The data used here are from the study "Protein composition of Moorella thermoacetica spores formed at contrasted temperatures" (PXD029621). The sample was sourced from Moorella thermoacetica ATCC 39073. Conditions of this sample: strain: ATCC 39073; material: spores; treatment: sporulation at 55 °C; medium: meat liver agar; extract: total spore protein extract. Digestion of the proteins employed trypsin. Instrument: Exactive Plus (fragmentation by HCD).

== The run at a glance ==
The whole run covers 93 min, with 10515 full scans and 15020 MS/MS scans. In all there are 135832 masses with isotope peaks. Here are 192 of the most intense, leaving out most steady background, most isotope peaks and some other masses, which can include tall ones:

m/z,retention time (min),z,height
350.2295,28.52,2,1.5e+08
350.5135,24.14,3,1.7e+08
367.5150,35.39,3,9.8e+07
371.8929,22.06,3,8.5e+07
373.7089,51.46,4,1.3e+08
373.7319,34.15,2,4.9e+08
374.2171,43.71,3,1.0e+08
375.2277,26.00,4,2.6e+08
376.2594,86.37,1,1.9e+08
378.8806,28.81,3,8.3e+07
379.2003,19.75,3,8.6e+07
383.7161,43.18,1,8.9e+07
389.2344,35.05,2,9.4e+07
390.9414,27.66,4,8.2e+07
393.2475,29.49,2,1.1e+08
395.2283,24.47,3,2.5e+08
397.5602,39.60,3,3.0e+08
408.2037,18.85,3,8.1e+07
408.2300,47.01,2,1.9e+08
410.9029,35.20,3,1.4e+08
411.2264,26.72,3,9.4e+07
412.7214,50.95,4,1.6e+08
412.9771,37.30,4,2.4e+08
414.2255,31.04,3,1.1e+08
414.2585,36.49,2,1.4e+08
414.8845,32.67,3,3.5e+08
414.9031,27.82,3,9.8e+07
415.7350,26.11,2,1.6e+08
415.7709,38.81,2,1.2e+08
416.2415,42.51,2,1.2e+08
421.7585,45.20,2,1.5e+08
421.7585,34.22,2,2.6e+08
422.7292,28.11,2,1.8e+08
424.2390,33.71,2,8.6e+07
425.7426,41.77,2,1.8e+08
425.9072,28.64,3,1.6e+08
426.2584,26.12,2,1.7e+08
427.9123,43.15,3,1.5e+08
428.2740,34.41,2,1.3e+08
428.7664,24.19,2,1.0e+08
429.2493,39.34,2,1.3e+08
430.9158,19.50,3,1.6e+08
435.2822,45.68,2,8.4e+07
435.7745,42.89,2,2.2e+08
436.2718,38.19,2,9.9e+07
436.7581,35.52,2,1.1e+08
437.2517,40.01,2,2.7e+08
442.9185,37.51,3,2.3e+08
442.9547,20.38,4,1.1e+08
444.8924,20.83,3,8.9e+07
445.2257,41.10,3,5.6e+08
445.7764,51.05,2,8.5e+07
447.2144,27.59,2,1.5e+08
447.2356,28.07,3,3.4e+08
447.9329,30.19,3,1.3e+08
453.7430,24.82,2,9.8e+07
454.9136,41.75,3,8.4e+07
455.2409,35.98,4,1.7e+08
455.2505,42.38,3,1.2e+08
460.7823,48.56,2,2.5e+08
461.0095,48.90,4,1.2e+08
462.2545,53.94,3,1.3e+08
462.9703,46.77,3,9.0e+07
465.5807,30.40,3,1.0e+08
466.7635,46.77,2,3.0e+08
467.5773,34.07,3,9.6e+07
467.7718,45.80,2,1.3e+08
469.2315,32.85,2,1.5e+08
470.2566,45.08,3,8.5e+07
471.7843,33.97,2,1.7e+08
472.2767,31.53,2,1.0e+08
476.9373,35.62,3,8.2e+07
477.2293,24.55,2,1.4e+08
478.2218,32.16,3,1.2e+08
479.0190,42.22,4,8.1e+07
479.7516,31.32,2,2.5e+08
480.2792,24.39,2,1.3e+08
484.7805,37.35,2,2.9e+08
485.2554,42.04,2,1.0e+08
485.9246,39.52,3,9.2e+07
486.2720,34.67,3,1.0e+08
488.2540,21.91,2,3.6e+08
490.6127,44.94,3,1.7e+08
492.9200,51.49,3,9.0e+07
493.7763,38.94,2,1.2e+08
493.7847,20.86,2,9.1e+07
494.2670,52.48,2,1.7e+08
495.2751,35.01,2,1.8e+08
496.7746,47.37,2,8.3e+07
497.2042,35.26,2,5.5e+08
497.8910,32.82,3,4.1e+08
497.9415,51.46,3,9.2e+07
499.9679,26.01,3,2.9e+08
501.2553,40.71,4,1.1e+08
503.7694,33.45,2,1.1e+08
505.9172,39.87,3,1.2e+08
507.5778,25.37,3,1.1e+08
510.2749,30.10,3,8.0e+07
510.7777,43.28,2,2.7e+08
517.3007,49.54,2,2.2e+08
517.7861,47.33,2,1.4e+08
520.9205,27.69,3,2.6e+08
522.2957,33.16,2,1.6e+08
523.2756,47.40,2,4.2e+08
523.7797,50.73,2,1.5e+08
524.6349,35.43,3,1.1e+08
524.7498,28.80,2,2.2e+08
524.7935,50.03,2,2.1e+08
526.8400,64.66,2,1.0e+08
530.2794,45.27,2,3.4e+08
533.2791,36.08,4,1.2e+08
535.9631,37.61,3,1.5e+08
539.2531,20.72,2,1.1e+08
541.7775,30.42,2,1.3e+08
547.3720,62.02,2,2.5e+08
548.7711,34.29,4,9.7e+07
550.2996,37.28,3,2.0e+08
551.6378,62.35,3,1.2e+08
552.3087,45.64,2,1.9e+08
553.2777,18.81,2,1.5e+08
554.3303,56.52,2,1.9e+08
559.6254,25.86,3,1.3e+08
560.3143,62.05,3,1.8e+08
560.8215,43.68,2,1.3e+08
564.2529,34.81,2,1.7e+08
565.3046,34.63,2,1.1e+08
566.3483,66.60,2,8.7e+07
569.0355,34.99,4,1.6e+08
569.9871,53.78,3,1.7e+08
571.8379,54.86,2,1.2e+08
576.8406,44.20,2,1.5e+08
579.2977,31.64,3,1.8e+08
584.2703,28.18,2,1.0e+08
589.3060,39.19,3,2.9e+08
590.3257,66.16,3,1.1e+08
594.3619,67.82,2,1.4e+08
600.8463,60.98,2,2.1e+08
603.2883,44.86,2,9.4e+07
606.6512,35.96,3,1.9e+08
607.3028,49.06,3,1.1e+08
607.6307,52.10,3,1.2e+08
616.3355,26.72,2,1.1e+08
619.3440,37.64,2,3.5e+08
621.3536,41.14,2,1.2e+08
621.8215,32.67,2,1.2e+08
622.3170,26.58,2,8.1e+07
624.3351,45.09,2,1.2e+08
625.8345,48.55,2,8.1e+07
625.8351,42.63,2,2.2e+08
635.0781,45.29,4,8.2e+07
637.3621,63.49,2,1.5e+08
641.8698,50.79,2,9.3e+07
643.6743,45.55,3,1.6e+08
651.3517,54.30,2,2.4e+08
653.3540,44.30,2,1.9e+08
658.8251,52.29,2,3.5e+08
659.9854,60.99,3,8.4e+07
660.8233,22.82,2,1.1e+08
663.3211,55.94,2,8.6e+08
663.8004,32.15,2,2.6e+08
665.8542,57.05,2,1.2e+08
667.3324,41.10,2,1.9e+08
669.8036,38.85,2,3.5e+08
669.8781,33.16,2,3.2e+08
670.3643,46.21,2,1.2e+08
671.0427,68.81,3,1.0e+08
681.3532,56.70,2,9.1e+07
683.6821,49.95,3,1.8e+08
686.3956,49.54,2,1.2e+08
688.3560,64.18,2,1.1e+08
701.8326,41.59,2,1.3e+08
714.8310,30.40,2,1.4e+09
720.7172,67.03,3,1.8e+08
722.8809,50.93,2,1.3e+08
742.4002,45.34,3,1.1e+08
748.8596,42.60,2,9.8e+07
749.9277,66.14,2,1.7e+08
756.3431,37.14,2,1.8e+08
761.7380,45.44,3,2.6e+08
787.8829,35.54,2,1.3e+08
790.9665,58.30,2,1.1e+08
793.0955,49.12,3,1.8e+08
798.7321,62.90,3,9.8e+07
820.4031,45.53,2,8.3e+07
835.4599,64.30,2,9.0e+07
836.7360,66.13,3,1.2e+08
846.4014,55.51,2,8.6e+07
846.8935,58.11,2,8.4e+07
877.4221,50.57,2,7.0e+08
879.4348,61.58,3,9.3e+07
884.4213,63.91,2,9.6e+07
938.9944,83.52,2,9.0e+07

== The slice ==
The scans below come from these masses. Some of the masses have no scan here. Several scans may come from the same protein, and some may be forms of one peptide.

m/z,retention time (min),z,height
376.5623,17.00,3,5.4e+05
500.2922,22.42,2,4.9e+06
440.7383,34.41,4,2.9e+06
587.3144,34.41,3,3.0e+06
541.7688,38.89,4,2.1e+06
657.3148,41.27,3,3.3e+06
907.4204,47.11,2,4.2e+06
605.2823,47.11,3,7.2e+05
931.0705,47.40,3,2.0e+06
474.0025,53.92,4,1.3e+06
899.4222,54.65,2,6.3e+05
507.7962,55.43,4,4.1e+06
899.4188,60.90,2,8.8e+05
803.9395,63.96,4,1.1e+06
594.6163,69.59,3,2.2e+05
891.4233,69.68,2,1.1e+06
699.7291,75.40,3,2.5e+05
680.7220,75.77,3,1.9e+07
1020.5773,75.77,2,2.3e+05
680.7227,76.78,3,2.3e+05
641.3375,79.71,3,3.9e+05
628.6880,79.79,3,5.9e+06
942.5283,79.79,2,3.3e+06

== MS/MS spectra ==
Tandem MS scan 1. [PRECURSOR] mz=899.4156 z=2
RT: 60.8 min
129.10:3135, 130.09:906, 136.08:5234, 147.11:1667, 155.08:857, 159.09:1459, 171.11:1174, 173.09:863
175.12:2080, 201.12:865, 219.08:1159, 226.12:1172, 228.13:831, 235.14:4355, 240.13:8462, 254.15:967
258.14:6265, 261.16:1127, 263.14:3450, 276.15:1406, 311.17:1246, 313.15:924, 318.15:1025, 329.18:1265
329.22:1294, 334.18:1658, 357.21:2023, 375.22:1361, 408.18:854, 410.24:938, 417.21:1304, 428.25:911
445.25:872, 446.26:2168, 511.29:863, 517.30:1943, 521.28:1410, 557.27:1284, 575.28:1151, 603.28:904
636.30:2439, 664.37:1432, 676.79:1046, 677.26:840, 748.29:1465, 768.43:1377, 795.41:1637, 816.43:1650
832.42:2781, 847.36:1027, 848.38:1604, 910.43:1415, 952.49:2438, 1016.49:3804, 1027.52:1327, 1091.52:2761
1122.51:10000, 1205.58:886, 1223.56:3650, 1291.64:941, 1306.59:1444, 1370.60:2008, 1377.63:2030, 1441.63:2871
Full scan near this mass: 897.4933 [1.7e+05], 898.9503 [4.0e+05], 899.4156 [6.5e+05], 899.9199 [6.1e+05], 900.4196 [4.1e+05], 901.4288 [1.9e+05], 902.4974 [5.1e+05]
Peak identities:
129.10,y1-H2O
130.09,y1-NH3
147.11,y1
171.11,int VA
201.12,int SI
219.08,int AM[+15.9949]
240.13,b3-H2O
258.14,b3
276.15,y2
318.15,int VAM[+15.9949]
329.22,a4
357.21,b4
375.22,y3
410.24,b5-H2O
428.25,b5
446.26,y4
511.29,b6-CH4SO
517.30,y5
557.27,b6-H2O
575.28,b6
603.28,y11-H2O^2+
664.37,y6
676.79,y12-H2O^2+
677.26,int PDDMFA
795.41,y7
910.43,y8
1122.51,y10
1223.56,y11
1306.59,y12-CH4SO
1370.60,y12
1377.63,y13-CH4SO
1441.63,y13
Possible peptides: {"GSIVAM[+15.9949]TPDDMFAAVEK": 0.90}

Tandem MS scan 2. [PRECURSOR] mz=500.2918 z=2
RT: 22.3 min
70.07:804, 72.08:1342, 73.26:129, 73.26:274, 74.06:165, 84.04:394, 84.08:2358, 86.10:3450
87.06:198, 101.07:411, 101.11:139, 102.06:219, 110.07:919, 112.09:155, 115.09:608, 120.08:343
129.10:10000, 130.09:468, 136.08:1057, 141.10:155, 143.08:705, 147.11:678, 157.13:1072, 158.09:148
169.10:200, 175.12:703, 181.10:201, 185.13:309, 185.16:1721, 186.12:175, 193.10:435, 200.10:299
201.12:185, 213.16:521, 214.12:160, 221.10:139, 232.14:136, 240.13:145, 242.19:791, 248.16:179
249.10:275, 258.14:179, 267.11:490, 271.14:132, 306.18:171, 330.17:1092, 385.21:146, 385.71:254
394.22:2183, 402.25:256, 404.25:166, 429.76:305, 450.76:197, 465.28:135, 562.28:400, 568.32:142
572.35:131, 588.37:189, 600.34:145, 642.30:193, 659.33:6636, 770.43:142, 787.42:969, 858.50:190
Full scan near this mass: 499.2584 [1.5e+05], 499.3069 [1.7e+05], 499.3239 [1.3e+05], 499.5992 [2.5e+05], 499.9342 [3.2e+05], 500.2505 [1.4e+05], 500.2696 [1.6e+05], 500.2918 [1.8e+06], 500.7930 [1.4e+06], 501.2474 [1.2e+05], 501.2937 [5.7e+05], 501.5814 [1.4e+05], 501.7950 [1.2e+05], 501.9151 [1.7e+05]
Peak identities:
70.07,Imm-P
72.08,Imm-V
84.08,Imm-K-NH3
86.10,Imm-L/I
101.11,Imm-K
112.09,Imm-R-NH3
158.09,y1-NH3
175.12,y1
185.16,a2
213.16,b2
232.14,y2
242.19,int LK
330.17,y6^2+
394.22,y7^2+
402.25,y4
450.76,y8^2+
562.28,y5
642.30,y6-NH3
659.33,y6
787.42,y7
Possible peptides: {"VLKPC[+57.0215]GIGR": 0.99}

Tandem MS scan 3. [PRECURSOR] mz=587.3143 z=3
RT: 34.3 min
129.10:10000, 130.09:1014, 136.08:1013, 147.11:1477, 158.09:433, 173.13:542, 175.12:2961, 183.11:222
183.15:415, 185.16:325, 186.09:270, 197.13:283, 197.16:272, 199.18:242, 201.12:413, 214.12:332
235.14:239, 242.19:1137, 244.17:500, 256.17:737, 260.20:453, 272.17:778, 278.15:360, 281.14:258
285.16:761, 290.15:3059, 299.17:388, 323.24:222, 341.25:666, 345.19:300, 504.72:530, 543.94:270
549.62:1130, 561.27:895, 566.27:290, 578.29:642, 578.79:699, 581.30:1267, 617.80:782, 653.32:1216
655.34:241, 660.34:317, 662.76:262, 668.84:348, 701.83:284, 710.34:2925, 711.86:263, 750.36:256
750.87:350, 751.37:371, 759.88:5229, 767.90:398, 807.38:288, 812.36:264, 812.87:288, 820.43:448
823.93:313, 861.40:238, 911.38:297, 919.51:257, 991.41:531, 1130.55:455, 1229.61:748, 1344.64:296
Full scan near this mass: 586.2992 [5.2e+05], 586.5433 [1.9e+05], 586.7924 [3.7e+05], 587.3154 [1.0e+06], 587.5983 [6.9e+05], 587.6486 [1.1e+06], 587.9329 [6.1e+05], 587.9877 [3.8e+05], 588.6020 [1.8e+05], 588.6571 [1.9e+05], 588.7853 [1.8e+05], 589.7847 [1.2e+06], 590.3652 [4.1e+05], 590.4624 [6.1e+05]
Peak identities:
158.09,y1-NH3
175.12,y1
186.09,int NA
214.12,int VN
242.19,b2
281.14,y4^2+
285.16,int VNA
290.15,y2
299.17,int NAL
323.24,b3-H2O
341.25,b3
504.72,y9^2+
549.62,y15^3+
617.80,y11^2+
653.32,y12^2+
701.83,y13-NH3^2+
710.34,y13^2+
750.87,y14-H2O^2+
751.37,y14-NH3^2+
759.88,y14^2+
823.93,y15^2+
991.41,y9-NH3
Possible peptides: {"IKVNALIGTSSDRDDR": 0.99}

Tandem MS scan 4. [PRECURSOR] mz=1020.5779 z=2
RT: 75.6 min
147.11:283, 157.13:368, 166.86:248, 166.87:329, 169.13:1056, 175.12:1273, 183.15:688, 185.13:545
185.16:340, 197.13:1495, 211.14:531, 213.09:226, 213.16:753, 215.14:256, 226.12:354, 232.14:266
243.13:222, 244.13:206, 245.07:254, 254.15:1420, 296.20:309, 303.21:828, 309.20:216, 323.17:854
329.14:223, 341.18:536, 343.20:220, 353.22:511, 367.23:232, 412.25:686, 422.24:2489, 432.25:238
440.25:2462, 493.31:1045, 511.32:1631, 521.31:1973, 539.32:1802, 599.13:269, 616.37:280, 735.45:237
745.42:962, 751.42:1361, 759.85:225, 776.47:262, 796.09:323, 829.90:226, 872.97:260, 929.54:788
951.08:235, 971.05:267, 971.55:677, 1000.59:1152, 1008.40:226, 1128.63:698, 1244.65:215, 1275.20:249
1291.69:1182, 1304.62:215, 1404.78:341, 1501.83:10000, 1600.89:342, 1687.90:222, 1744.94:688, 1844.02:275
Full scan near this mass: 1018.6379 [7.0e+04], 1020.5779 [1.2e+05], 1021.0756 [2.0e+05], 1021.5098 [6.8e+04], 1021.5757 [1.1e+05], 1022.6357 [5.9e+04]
Peak identities:
157.13,int AI-CO
169.13,a2
175.12,y1
183.15,int PI-CO
185.13,int AI
197.13,b2
211.14,int PI
215.14,int IE-CO
226.12,int VGS-H2O
243.13,int IE
244.13,int VGS
254.15,int PVG
296.20,b3
303.21,y2
341.18,int PVGS
343.20,int VGSV
353.22,b4
412.25,a5
422.24,b5-H2O
432.25,y3
440.25,b5
511.32,a6
521.31,b6-H2O
539.32,b6
616.37,y5
745.42,y6
751.42,y13^2+
872.97,y16^2+
929.54,y8
971.05,y18^2+
1128.63,y10
1291.69,y11
1404.78,y12
1501.83,y13
1600.89,y14
1744.94,y16
1844.02,y17
Possible peptides: {"VPVGSVPIYQAAIEAIEKR": 0.99}

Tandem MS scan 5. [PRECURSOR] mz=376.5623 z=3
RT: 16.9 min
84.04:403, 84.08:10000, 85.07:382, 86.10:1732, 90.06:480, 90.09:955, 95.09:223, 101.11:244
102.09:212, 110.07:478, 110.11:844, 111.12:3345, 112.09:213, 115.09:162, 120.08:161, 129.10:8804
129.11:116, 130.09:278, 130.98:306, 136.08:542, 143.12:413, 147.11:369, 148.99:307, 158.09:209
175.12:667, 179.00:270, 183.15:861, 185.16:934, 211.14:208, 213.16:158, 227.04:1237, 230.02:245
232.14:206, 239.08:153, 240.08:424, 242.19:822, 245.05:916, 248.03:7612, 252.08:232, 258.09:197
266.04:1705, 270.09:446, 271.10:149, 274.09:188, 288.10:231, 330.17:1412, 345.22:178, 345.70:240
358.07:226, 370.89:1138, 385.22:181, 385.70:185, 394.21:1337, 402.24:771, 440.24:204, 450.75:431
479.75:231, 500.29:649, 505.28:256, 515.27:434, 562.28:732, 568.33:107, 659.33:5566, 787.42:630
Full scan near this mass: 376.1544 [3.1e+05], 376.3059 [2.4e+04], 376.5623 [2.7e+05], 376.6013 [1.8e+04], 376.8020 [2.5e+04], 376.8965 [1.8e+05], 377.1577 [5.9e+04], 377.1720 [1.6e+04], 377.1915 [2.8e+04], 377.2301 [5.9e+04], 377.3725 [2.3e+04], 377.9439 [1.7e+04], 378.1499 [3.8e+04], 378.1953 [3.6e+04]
Against scan 2, the neutral mass is about 128.10 Da heavier. Shared peaks include that scan's y2, y4, y5, y6, y6^2+, y7, y7^2+ and y8^2+.
Peak identities:
84.08,Imm-K-NH3
86.10,Imm-L/I
101.11,a1
112.09,Imm-R-NH3
158.09,y1-NH3
175.12,y1
211.14,b2-NH3
232.14,y2
330.17,y6^2+
345.22,y3
370.89,p-NH3^3+
385.22,y4-NH3
385.70,y7-NH3^2+
394.21,y7^2+
402.24,y4
450.75,y8^2+
500.29,y9^2+
562.28,y5
659.33,y6
787.42,y7
Possible peptides: {"KVLKPC[+57.0215]GIGR": 0.99}

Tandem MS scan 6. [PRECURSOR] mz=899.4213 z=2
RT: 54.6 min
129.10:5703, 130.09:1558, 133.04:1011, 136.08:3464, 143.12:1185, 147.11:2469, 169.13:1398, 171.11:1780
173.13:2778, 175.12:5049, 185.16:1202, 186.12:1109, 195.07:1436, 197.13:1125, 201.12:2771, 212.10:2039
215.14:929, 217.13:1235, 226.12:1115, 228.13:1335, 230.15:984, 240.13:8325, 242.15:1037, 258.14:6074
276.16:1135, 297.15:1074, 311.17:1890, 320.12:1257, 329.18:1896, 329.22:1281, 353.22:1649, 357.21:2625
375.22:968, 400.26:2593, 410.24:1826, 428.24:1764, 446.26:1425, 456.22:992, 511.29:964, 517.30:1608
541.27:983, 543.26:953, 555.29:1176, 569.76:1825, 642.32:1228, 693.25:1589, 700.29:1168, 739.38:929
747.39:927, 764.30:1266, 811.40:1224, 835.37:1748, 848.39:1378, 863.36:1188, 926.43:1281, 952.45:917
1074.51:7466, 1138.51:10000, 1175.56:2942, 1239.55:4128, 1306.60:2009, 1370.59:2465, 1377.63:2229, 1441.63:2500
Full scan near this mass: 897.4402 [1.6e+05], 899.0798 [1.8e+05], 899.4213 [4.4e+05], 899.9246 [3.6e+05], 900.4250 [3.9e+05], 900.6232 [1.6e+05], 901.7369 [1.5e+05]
The same precursor as scan 1, but 6 min earlier. A modification may sit on another residue here, which would move the fragments between the two sites. The peaks in common include that scan's b5, y1, y2, y3, y4, y5, y12 and y13.
Peak identities:
129.10,y1-H2O
130.09,y1-NH3
143.12,int VA-CO
147.11,y1
171.11,int VA
173.13,int SI-CO
201.12,int SI
230.15,a3
240.13,b3-H2O
242.15,int AAV
258.14,b3
276.16,y2
329.22,a4
357.21,b4
375.22,y3
400.26,a5
410.24,b5-H2O
428.24,b5
446.26,y4
517.30,y5
541.27,b6-H2O
569.76,y10^2+
642.32,b7-H2O
693.25,int PDDM[+15.9949]FA
739.38,b8-H2O
811.40,y7
926.43,y8
1074.51,y10-CH4SO
1138.51,y10
1175.56,y11-CH4SO
1239.55,y11
1306.60,y12-CH4SO
1370.59,y12
1377.63,y13-CH4SO
1441.63,y13
Possible peptides: {"GSIVAMTPDDM[+15.9949]FAAVEK": 0.99}

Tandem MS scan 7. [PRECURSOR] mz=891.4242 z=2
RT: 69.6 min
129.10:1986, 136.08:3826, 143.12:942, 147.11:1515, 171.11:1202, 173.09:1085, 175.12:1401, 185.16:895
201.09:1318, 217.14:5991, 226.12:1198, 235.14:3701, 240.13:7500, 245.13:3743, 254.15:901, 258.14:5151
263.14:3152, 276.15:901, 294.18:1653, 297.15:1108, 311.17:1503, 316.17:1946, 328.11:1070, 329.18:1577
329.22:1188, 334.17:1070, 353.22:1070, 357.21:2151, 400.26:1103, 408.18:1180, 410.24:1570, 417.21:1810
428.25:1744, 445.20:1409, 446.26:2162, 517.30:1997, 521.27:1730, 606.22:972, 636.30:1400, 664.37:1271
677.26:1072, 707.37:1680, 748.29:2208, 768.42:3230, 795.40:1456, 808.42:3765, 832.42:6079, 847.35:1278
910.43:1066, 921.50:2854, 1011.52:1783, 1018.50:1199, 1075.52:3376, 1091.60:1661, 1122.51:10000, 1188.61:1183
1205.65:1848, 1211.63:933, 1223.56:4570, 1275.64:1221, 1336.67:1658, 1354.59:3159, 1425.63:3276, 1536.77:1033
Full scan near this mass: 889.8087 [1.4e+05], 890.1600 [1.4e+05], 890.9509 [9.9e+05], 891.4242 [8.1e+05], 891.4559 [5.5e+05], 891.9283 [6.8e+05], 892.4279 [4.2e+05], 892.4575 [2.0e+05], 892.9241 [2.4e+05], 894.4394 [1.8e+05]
Compared with scan 1, the neutral mass is about 15.98 Da lighter. Shared peaks include scan 1's y2, y4, y5, y6, y7, y8, y10 and y11. Shifted by that mass: scan 1's y12 to 1354.59, y13 to 1425.63.
Peak identities:
129.10,y1-H2O
147.11,y1
240.13,b3-H2O
258.14,b3
276.15,y2
328.11,int PDD
329.22,a4
357.21,b4
400.26,a5
410.24,b5-H2O
428.25,b5
446.26,y4
517.30,y5
606.22,int PDDMF
664.37,y6
677.26,int PDDMFA
795.40,y7
910.43,y8
1122.51,y10
1223.56,y11
1354.59,y12
1425.63,y13
Possible peptides: {"GSIVAMTPDDMFAAVEK": 0.99}
Likely also present: YVATASIGWPVDLM[+15.9949]NK [z=2] - b2 263.14, b3 334.17, y4 521.27, y5 636.30, y7 832.42, y8 1018.50, y9 1075.52, y10 1188.61, y11 1275.64

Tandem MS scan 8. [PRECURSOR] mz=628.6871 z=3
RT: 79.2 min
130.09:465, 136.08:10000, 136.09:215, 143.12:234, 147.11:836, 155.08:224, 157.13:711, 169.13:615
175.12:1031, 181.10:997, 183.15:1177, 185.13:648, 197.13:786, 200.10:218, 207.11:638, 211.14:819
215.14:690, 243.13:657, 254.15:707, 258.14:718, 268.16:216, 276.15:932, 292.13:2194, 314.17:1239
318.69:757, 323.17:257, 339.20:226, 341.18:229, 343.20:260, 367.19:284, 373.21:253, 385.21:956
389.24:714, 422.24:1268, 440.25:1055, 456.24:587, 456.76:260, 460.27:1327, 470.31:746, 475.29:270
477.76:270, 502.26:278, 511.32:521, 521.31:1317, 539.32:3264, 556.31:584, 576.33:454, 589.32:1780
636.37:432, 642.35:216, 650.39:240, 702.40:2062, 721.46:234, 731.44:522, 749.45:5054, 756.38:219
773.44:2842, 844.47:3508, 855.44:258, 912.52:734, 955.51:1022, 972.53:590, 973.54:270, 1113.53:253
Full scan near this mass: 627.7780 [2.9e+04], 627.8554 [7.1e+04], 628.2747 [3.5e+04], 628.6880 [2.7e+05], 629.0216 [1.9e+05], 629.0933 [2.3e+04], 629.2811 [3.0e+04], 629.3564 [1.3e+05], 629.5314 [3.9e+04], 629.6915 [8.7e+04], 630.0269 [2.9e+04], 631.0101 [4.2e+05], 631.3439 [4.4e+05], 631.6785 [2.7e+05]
Relative to scan 4, this peptide measures about 156.10 Da lighter. Shared peaks include scan 4's b2, b5 and b6. Shifted by that mass: scan 4's y2 to 147.11 (y1 here), y3 to 276.15 (y2 here), y5 to 460.27 (y4 here), y6 to 589.32 (y5 here), y8 to 773.44 (y7 here).
Peak identities:
130.09,y1-NH3
136.08,Imm-Y
147.11,y1
157.13,int AI-CO
169.13,a2
183.15,int PI-CO
185.13,int AI
197.13,b2
200.10,int QA
211.14,int PI
215.14,int IE-CO
243.13,int IE
254.15,int PVG
258.14,y2-H2O
276.15,y2
292.13,int YQ
314.17,int AIE
341.18,int PVGS
343.20,int VGSV
385.21,int AAIE
389.24,y3
422.24,b5-H2O
440.25,b5
460.27,y4
477.76,y9-H2O^2+
502.26,int PIYQ
511.32,a6
521.31,b6-H2O
539.32,b6
589.32,y5
636.37,b7
702.40,y6
721.46,a8
731.44,b8-H2O
749.45,b8
773.44,y7
844.47,y8
912.52,b9
955.51,y9-NH3
972.53,y9
Possible peptides: {"VPVGSVPIYQAAIEAIEK": 0.98}

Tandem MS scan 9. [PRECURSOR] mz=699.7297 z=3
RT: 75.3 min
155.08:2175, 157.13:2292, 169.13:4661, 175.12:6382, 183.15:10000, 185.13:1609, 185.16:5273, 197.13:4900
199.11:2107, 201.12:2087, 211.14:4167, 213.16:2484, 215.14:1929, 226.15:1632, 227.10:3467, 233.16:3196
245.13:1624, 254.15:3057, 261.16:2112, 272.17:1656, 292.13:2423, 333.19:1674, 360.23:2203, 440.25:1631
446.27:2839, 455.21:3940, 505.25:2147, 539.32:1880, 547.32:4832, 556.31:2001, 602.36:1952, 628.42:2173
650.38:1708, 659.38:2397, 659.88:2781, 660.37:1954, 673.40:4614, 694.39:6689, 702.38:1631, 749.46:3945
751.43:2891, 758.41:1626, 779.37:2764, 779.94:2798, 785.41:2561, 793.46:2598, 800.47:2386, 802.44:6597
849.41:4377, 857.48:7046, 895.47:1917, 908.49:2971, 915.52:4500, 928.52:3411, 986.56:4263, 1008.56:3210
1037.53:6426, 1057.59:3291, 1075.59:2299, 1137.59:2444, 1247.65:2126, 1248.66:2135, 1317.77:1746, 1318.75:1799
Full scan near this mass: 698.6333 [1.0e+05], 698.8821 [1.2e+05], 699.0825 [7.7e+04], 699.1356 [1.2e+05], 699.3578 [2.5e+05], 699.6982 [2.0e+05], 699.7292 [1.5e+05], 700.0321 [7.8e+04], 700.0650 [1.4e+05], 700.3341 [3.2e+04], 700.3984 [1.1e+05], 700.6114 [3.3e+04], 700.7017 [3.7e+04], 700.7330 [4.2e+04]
Against scan 4, this peptide measures about 57.03 Da heavier. Recurring here: scan 4's b2, b5, b6 and y1. Moved by the same mass, divided by the ion's charge: that scan's y2 to 360.23, y5 to 673.40, y6 to 802.44, y8 to 986.56, y13^2+ to 779.94.
Peak identities:
169.13,a2
175.12,y1
197.13,b2
254.15,int PVG
360.23,y2
440.25,b5
539.32,b6
602.36,y4
673.40,y5
749.46,b8
779.94,y13^2+
785.41,y6-NH3
802.44,y6
915.52,y7
986.56,y8
1057.59,y9
Possible peptides: {"VPVGSVPIYQAAIEAIEK[+57.0215]R": 0.85}

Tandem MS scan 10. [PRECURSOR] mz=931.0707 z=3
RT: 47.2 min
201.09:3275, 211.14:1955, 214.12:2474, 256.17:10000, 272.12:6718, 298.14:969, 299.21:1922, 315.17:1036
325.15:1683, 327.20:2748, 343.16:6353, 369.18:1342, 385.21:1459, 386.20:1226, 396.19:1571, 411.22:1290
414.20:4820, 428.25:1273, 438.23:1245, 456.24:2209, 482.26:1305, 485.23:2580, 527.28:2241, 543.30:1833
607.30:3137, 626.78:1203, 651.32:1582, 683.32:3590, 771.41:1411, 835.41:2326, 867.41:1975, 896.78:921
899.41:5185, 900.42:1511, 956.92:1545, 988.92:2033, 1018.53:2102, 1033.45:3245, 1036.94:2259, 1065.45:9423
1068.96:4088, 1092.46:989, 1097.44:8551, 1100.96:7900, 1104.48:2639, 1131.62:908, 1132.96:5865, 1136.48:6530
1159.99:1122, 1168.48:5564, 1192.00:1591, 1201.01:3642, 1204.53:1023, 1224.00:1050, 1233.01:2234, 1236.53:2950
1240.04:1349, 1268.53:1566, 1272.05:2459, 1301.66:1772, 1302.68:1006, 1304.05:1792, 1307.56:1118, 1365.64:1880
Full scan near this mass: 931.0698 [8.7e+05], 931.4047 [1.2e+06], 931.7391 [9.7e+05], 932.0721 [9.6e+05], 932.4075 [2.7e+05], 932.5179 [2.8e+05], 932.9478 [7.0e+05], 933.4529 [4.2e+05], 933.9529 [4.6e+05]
Peak identities:
214.12,int AAA
256.17,b3
272.12,int AAE
299.21,a4
327.20,b4
343.16,int AAAE
428.25,a5
438.23,b5-H2O
456.24,b5
527.28,b6
543.30,y4-CH4SO
607.30,y4
626.78,y11^2+
651.32,y12-CH4SO^2+
683.32,y12^2+
771.41,y6-CH4SO
835.41,y6
956.92,y17-CH4SO^2+
988.92,y17^2+
1065.45,y19-CH4SO^2+
1097.44,y19^2+
1100.96,y20-CH4SO^2+
1132.96,y20^2+
1136.48,y21-CH4SO^2+
1168.48,y21^2+
1201.01,y22-CH4SO^2+
1224.00,y22-H2O^2+
1233.01,y22^2+
1236.53,y23-CH4SO^2+
1268.53,y23^2+
1272.05,y24-CH4SO^2+
1304.05,y24^2+
1365.64,y12
Possible peptides: {"IAAAEAAGC[+57.0215]DSFM[+15.9949]DLSTGGDIDEM[+15.9949]RR": 0.90}

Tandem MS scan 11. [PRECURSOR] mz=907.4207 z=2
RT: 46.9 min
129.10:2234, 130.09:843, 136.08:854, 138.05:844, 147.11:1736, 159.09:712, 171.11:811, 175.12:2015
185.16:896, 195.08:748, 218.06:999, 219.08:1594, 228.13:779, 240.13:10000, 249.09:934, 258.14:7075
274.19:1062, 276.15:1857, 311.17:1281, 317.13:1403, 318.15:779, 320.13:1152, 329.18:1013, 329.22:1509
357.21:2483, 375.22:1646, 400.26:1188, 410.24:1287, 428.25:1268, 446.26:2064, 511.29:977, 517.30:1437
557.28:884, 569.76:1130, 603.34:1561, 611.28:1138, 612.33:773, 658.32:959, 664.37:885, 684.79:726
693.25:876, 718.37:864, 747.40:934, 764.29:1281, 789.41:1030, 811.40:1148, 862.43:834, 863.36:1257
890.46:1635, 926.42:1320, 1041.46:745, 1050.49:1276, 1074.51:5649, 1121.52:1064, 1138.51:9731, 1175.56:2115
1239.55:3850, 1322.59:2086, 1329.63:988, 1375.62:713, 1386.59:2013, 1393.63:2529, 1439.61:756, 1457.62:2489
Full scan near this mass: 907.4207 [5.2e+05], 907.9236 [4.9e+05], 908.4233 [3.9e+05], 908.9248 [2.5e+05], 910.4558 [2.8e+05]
Compared with scan 6, the neutral mass is about 16.00 Da heavier. Recurring here: scan 6's y3, y4, y5, y7, y8, y10, y10^2+ and y11. Moved by the same mass: that scan's y12 to 1386.59, y13 to 1457.62.
Peak identities:
129.10,y1-H2O
130.09,y1-NH3
147.11,y1
171.11,int VA
219.08,int AM[+15.9949]
240.13,b3-H2O
249.09,int M[+15.9949]T
258.14,b3
276.15,y2
318.15,int VAM[+15.9949]
320.13,int AM[+15.9949]T
329.22,a4
357.21,b4
375.22,y3
400.26,a5
410.24,b5-H2O
428.25,b5
446.26,y4
511.29,b6-CH4SO
517.30,y5
557.28,b6-H2O
569.76,y10^2+
611.28,y11-H2O^2+
612.33,b7-CH4SO
658.32,b7-H2O
664.37,y6
684.79,y12-H2O^2+
693.25,int PDDM[+15.9949]FA
747.40,y7-CH4SO
811.40,y7
862.43,y8-CH4SO
926.42,y8
1041.46,y9
1074.51,y10-CH4SO
1138.51,y10
1175.56,y11-CH4SO
1239.55,y11
1322.59,y12-CH4SO
1375.62,b14-CH4SO
1386.59,y12
1393.63,y13-CH4SO
1439.61,b14
1457.62,y13
Possible peptides: {"GSIVAM[+15.9949]TPDDM[+15.9949]FAAVEK": 0.99}

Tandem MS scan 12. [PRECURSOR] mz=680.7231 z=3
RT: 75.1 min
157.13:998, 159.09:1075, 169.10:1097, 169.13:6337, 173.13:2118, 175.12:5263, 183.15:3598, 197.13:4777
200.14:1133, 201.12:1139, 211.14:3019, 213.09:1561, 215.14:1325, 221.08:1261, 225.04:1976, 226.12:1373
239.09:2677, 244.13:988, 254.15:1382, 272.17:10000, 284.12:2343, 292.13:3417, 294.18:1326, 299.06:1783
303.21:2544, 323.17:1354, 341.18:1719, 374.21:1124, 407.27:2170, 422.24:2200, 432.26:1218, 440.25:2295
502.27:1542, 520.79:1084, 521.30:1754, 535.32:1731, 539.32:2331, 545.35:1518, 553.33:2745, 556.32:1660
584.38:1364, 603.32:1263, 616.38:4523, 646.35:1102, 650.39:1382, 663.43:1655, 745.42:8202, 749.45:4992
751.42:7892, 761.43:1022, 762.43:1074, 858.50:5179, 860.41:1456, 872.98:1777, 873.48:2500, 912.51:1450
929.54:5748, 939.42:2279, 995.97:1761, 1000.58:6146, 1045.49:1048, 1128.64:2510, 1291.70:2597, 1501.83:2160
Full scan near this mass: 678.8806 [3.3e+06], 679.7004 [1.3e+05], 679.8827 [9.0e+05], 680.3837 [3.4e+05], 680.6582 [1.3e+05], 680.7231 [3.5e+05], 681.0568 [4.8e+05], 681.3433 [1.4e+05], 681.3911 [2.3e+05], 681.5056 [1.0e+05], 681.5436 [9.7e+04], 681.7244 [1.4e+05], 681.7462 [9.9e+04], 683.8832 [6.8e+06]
The same neutral mass as scan 4, in a different charge state. Recurring here: that scan's y5, y6, y8, y10, y11, y13, y13^2+ and y16^2+.
Peak identities:
169.13,a2
175.12,y1
183.15,int PI-CO
197.13,b2
211.14,int PI
226.12,int VGS-H2O
244.13,int VGS
254.15,int PVG
292.13,int YQ
303.21,y2
341.18,int PVGS
374.21,int PIY
422.24,b5-H2O
432.26,y3
440.25,b5
502.27,int PIYQ
521.30,b6-H2O
539.32,b6
616.38,y5
646.35,y11^2+
745.42,y6
749.45,b8
751.42,y13^2+
858.50,y7
872.98,y16^2+
873.48,y16^2+ isotope
912.51,b9
929.54,y8
1000.58,y9
1128.64,y10
1291.70,y11
1501.83,y13
Possible peptides: {"VPVGSVPIYQAAIEAIEKR": 0.98}

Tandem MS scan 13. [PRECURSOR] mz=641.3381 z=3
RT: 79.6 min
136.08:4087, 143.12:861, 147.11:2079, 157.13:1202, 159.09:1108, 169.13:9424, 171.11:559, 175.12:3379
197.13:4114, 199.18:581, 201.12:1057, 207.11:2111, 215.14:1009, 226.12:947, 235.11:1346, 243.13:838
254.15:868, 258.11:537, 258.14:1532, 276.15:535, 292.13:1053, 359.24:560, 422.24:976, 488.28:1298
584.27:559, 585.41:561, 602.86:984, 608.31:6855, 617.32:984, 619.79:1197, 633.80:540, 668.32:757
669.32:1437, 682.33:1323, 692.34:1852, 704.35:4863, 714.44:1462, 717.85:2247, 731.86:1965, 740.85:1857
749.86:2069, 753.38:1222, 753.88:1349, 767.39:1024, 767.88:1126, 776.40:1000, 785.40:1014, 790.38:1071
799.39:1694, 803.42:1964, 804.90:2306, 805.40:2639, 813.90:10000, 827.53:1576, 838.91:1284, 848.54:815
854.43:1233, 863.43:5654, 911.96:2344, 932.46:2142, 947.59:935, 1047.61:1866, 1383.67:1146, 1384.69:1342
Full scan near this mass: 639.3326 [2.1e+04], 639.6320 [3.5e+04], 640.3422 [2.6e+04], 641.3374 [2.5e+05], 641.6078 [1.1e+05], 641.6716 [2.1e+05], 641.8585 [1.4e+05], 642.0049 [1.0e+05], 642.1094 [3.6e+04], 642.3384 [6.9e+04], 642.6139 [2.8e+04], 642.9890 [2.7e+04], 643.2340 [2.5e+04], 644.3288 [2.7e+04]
Peak identities:
136.08,Imm-Y
147.11,y1
169.13,a2
197.13,b2
215.14,int IE-CO
243.13,int IE
254.15,int PVG
258.14,y2-H2O
276.15,y2
292.13,int YQ
422.24,b5-H2O
608.31,y17^3+
692.34,y12^2+
776.40,y14-H2O^2+
785.40,y14^2+
804.90,y15-H2O^2+
805.40,y15-NH3^2+
813.90,y15^2+
854.43,y16-H2O^2+
863.43,y16^2+
911.96,y17^2+
1383.67,y12
Possible peptides: {"VPVGSVPIYQAAIEAIEK plus a potassium ion in place of a proton (+37.956 Da), site not determined": 0.35}

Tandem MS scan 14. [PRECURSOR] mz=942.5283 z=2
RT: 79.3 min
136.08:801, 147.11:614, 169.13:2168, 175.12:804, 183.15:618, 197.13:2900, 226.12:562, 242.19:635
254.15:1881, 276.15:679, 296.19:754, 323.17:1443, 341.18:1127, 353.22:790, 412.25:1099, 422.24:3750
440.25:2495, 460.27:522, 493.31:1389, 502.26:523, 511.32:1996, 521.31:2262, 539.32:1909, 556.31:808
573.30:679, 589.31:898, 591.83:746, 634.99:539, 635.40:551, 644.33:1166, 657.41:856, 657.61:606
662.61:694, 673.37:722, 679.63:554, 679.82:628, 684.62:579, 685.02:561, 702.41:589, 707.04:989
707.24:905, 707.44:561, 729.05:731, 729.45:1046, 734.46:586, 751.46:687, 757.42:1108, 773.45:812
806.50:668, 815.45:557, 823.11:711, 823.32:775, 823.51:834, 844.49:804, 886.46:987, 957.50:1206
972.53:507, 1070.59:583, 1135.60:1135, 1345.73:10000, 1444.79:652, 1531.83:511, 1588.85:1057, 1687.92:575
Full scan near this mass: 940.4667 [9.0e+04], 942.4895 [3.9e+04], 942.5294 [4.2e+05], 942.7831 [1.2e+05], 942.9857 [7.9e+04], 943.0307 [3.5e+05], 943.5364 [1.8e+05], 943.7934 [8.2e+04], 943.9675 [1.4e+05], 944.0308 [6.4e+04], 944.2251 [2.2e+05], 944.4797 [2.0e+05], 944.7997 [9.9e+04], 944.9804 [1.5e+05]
The same neutral mass as scan 8, at another charge and at about the same time. Recurring here: scan 8's b2, b5, b6, y1, y2, y4, y5 and y9.
Peak identities:
136.08,Imm-Y
147.11,y1
169.13,a2
197.13,b2
254.15,int PVG
276.15,y2
296.19,b3
341.18,int PVGS
353.22,b4
412.25,a5
422.24,b5-H2O
440.25,b5
460.27,y4
502.26,int PIYQ
511.32,a6
521.31,b6-H2O
539.32,b6
573.30,int PIYQA
589.31,y5
644.33,int PIYQAA
673.37,y12^2+
757.42,y14-H2O^2+
972.53,y9
1135.60,y10
1345.73,y12
1444.79,y13
1531.83,y14
1588.85,y15
1687.92,y16
Possible peptides: {"VPVGSVPIYQAAIEAIEK": 0.99}

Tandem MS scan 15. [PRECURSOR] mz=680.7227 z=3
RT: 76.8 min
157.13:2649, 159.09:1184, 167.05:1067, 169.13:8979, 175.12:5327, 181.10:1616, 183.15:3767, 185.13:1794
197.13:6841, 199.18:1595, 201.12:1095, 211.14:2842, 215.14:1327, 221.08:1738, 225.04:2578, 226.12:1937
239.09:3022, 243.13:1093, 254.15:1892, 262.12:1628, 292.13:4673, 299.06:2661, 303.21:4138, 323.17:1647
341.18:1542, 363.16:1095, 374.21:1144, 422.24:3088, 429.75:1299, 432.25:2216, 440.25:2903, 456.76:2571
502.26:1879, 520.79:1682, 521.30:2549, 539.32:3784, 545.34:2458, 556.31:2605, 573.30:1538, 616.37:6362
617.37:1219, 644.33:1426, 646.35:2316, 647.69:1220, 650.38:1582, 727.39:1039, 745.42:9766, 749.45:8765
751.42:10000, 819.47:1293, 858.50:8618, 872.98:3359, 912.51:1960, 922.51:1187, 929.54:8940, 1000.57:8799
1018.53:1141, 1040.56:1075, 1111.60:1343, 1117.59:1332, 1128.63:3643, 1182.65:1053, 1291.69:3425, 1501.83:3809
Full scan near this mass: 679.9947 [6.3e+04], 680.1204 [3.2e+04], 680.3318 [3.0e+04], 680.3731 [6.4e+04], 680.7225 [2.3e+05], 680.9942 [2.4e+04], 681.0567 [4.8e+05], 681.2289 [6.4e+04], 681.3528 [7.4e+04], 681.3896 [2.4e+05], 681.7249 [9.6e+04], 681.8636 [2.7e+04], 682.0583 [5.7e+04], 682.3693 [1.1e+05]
The same precursor as scan 12, but 2 min later. Recurring here: scan 12's y8, y9, y10, y11, y11^2+, y13, y13^2+ and y16^2+.
Peak identities:
157.13,int AI-CO
169.13,a2
175.12,y1
183.15,int PI-CO
185.13,int AI
197.13,b2
211.14,int PI
215.14,int IE-CO
243.13,int IE
254.15,int PVG
292.13,int YQ
303.21,y2
341.18,int PVGS
363.16,int YQA
374.21,int PIY
422.24,b5-H2O
429.75,y7^2+
432.25,y3
440.25,b5
456.76,y8-NH3^2+
502.26,int PIYQ
521.30,b6-H2O
539.32,b6
545.34,y4
556.31,y10-NH3^2+
573.30,int PIYQA
616.37,y5
644.33,int PIYQAA
646.35,y11^2+
647.69,y18^3+
745.42,y6
749.45,b8
751.42,y13^2+
858.50,y7
872.98,y16^2+
912.51,b9
922.51,y17^2+
929.54,y8
1000.57,y9
1111.60,b11
1128.63,y10
1182.65,b12
1291.69,y11
1501.83,y13
Possible peptides: {"VPVGSVPIYQAAIEAIEKR": 0.75, "PVVGSVPIYQAAIEAIEKR": 0.20}

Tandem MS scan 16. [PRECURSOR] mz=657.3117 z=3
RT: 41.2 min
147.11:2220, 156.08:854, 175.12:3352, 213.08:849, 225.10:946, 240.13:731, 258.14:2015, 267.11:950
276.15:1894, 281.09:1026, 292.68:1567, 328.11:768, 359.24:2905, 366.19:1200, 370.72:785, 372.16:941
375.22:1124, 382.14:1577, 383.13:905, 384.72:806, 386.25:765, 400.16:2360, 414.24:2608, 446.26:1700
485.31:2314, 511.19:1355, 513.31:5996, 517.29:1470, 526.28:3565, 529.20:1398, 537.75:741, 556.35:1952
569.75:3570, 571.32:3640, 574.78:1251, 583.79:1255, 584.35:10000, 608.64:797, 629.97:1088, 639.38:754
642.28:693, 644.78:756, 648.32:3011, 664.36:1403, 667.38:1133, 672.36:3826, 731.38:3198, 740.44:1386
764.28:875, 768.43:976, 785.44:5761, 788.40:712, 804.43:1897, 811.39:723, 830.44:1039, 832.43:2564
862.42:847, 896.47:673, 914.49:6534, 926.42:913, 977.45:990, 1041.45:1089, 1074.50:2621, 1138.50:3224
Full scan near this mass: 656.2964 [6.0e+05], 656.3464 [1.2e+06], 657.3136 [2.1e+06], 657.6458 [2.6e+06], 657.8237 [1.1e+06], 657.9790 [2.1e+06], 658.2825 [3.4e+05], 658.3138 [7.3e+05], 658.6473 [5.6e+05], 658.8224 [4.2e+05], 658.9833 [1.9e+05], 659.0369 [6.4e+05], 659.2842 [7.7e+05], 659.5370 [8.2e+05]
Against scan 11, the neutral mass is about 156.09 Da heavier. The peaks in common include scan 11's y4, y5, y6, y7, y8, y9, y10 and y10^2+. Shifted by that mass: that scan's b3 to 414.24 (b4 here), b4 to 513.31 (b5 here), b5 to 584.35 (b6 here).
Peak identities:
147.11,y1
213.08,int PD
258.14,y2-H2O
276.15,y2
292.68,b6^2+
328.11,int PDD
366.19,b7^2+
375.22,y3
386.25,a4
414.24,b4
446.26,y4
485.31,a5
513.31,b5
517.29,y5
537.75,y10-CH4SO^2+
556.35,a6
569.75,y10^2+
584.35,b6
644.78,b12-H2O^2+
664.36,y6
667.38,b7-CH4SO
731.38,b7
768.43,b8-CH4SO
804.43,a8
811.39,y7
832.43,b8
862.42,y8-CH4SO
926.42,y8
977.45,y9-CH4SO
1041.45,y9
1074.50,y10-CH4SO
1138.50,y10
Possible peptides: {"RGSIVAM[+15.9949]TPDDM[+15.9949]FAAVEK": 0.90}

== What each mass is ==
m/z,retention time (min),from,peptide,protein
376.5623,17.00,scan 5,KVLKPC[+57.0215]GIGR,bzaB
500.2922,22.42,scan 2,VLKPC[+57.0215]GIGR,bzaB
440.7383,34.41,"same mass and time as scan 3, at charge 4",IKVNALIGTSSDRDDR,bzaB
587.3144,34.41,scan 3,IKVNALIGTSSDRDDR,bzaB
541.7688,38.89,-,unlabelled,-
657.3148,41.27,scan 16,RGSIVAM[+15.9949]TPDDM[+15.9949]FAAVEK,bzaB
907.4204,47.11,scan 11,GSIVAM[+15.9949]TPDDM[+15.9949]FAAVEK,bzaB
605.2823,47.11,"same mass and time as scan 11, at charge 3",GSIVAM[+15.9949]TPDDM[+15.9949]FAAVEK,bzaB
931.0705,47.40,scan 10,IAAAEAAGC[+57.0215]DSFM[+15.9949]DLSTGGDIDEM[+15.9949]RR,bzaB
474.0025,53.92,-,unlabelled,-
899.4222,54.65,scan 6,GSIVAMTPDDM[+15.9949]FAAVEK,bzaB
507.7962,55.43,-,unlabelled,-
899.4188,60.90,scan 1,GSIVAM[+15.9949]TPDDMFAAVEK,bzaB
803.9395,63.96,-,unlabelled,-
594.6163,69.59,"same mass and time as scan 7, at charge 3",GSIVAMTPDDMFAAVEK,bzaB
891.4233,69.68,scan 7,GSIVAMTPDDMFAAVEK,bzaB
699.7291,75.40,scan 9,VPVGSVPIYQAAIEAIEK[+57.0215]R,bzaB
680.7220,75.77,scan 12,VPVGSVPIYQAAIEAIEKR,bzaB
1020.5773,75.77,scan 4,VPVGSVPIYQAAIEAIEKR,bzaB
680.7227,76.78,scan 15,VPVGSVPIYQAAIEAIEKR (uncertain),"bzaB, if the peptide is right"
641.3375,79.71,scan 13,VPVGSVPIYQAAIEAIEK with a potassium ion in place of a proton (+37.956 Da); the site is not settled (only a guess),"bzaB, if the peptide is right"
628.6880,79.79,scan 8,VPVGSVPIYQAAIEAIEK,bzaB
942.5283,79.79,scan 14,VPVGSVPIYQAAIEAIEK,bzaB

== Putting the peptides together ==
- Scans 1, 2, 3, 4, 5, 6, 7, 8, 9, 10, 11, 12, 14 and 16: 8 peptides of 5-hydroxybenzimidazole synthase BzaB (bzaB, Q2RHR5). These scans cover residues 48-57, 61-76, 83-108 and 116-151 of its 426 residues. Scans 13 and 15 may belong here too.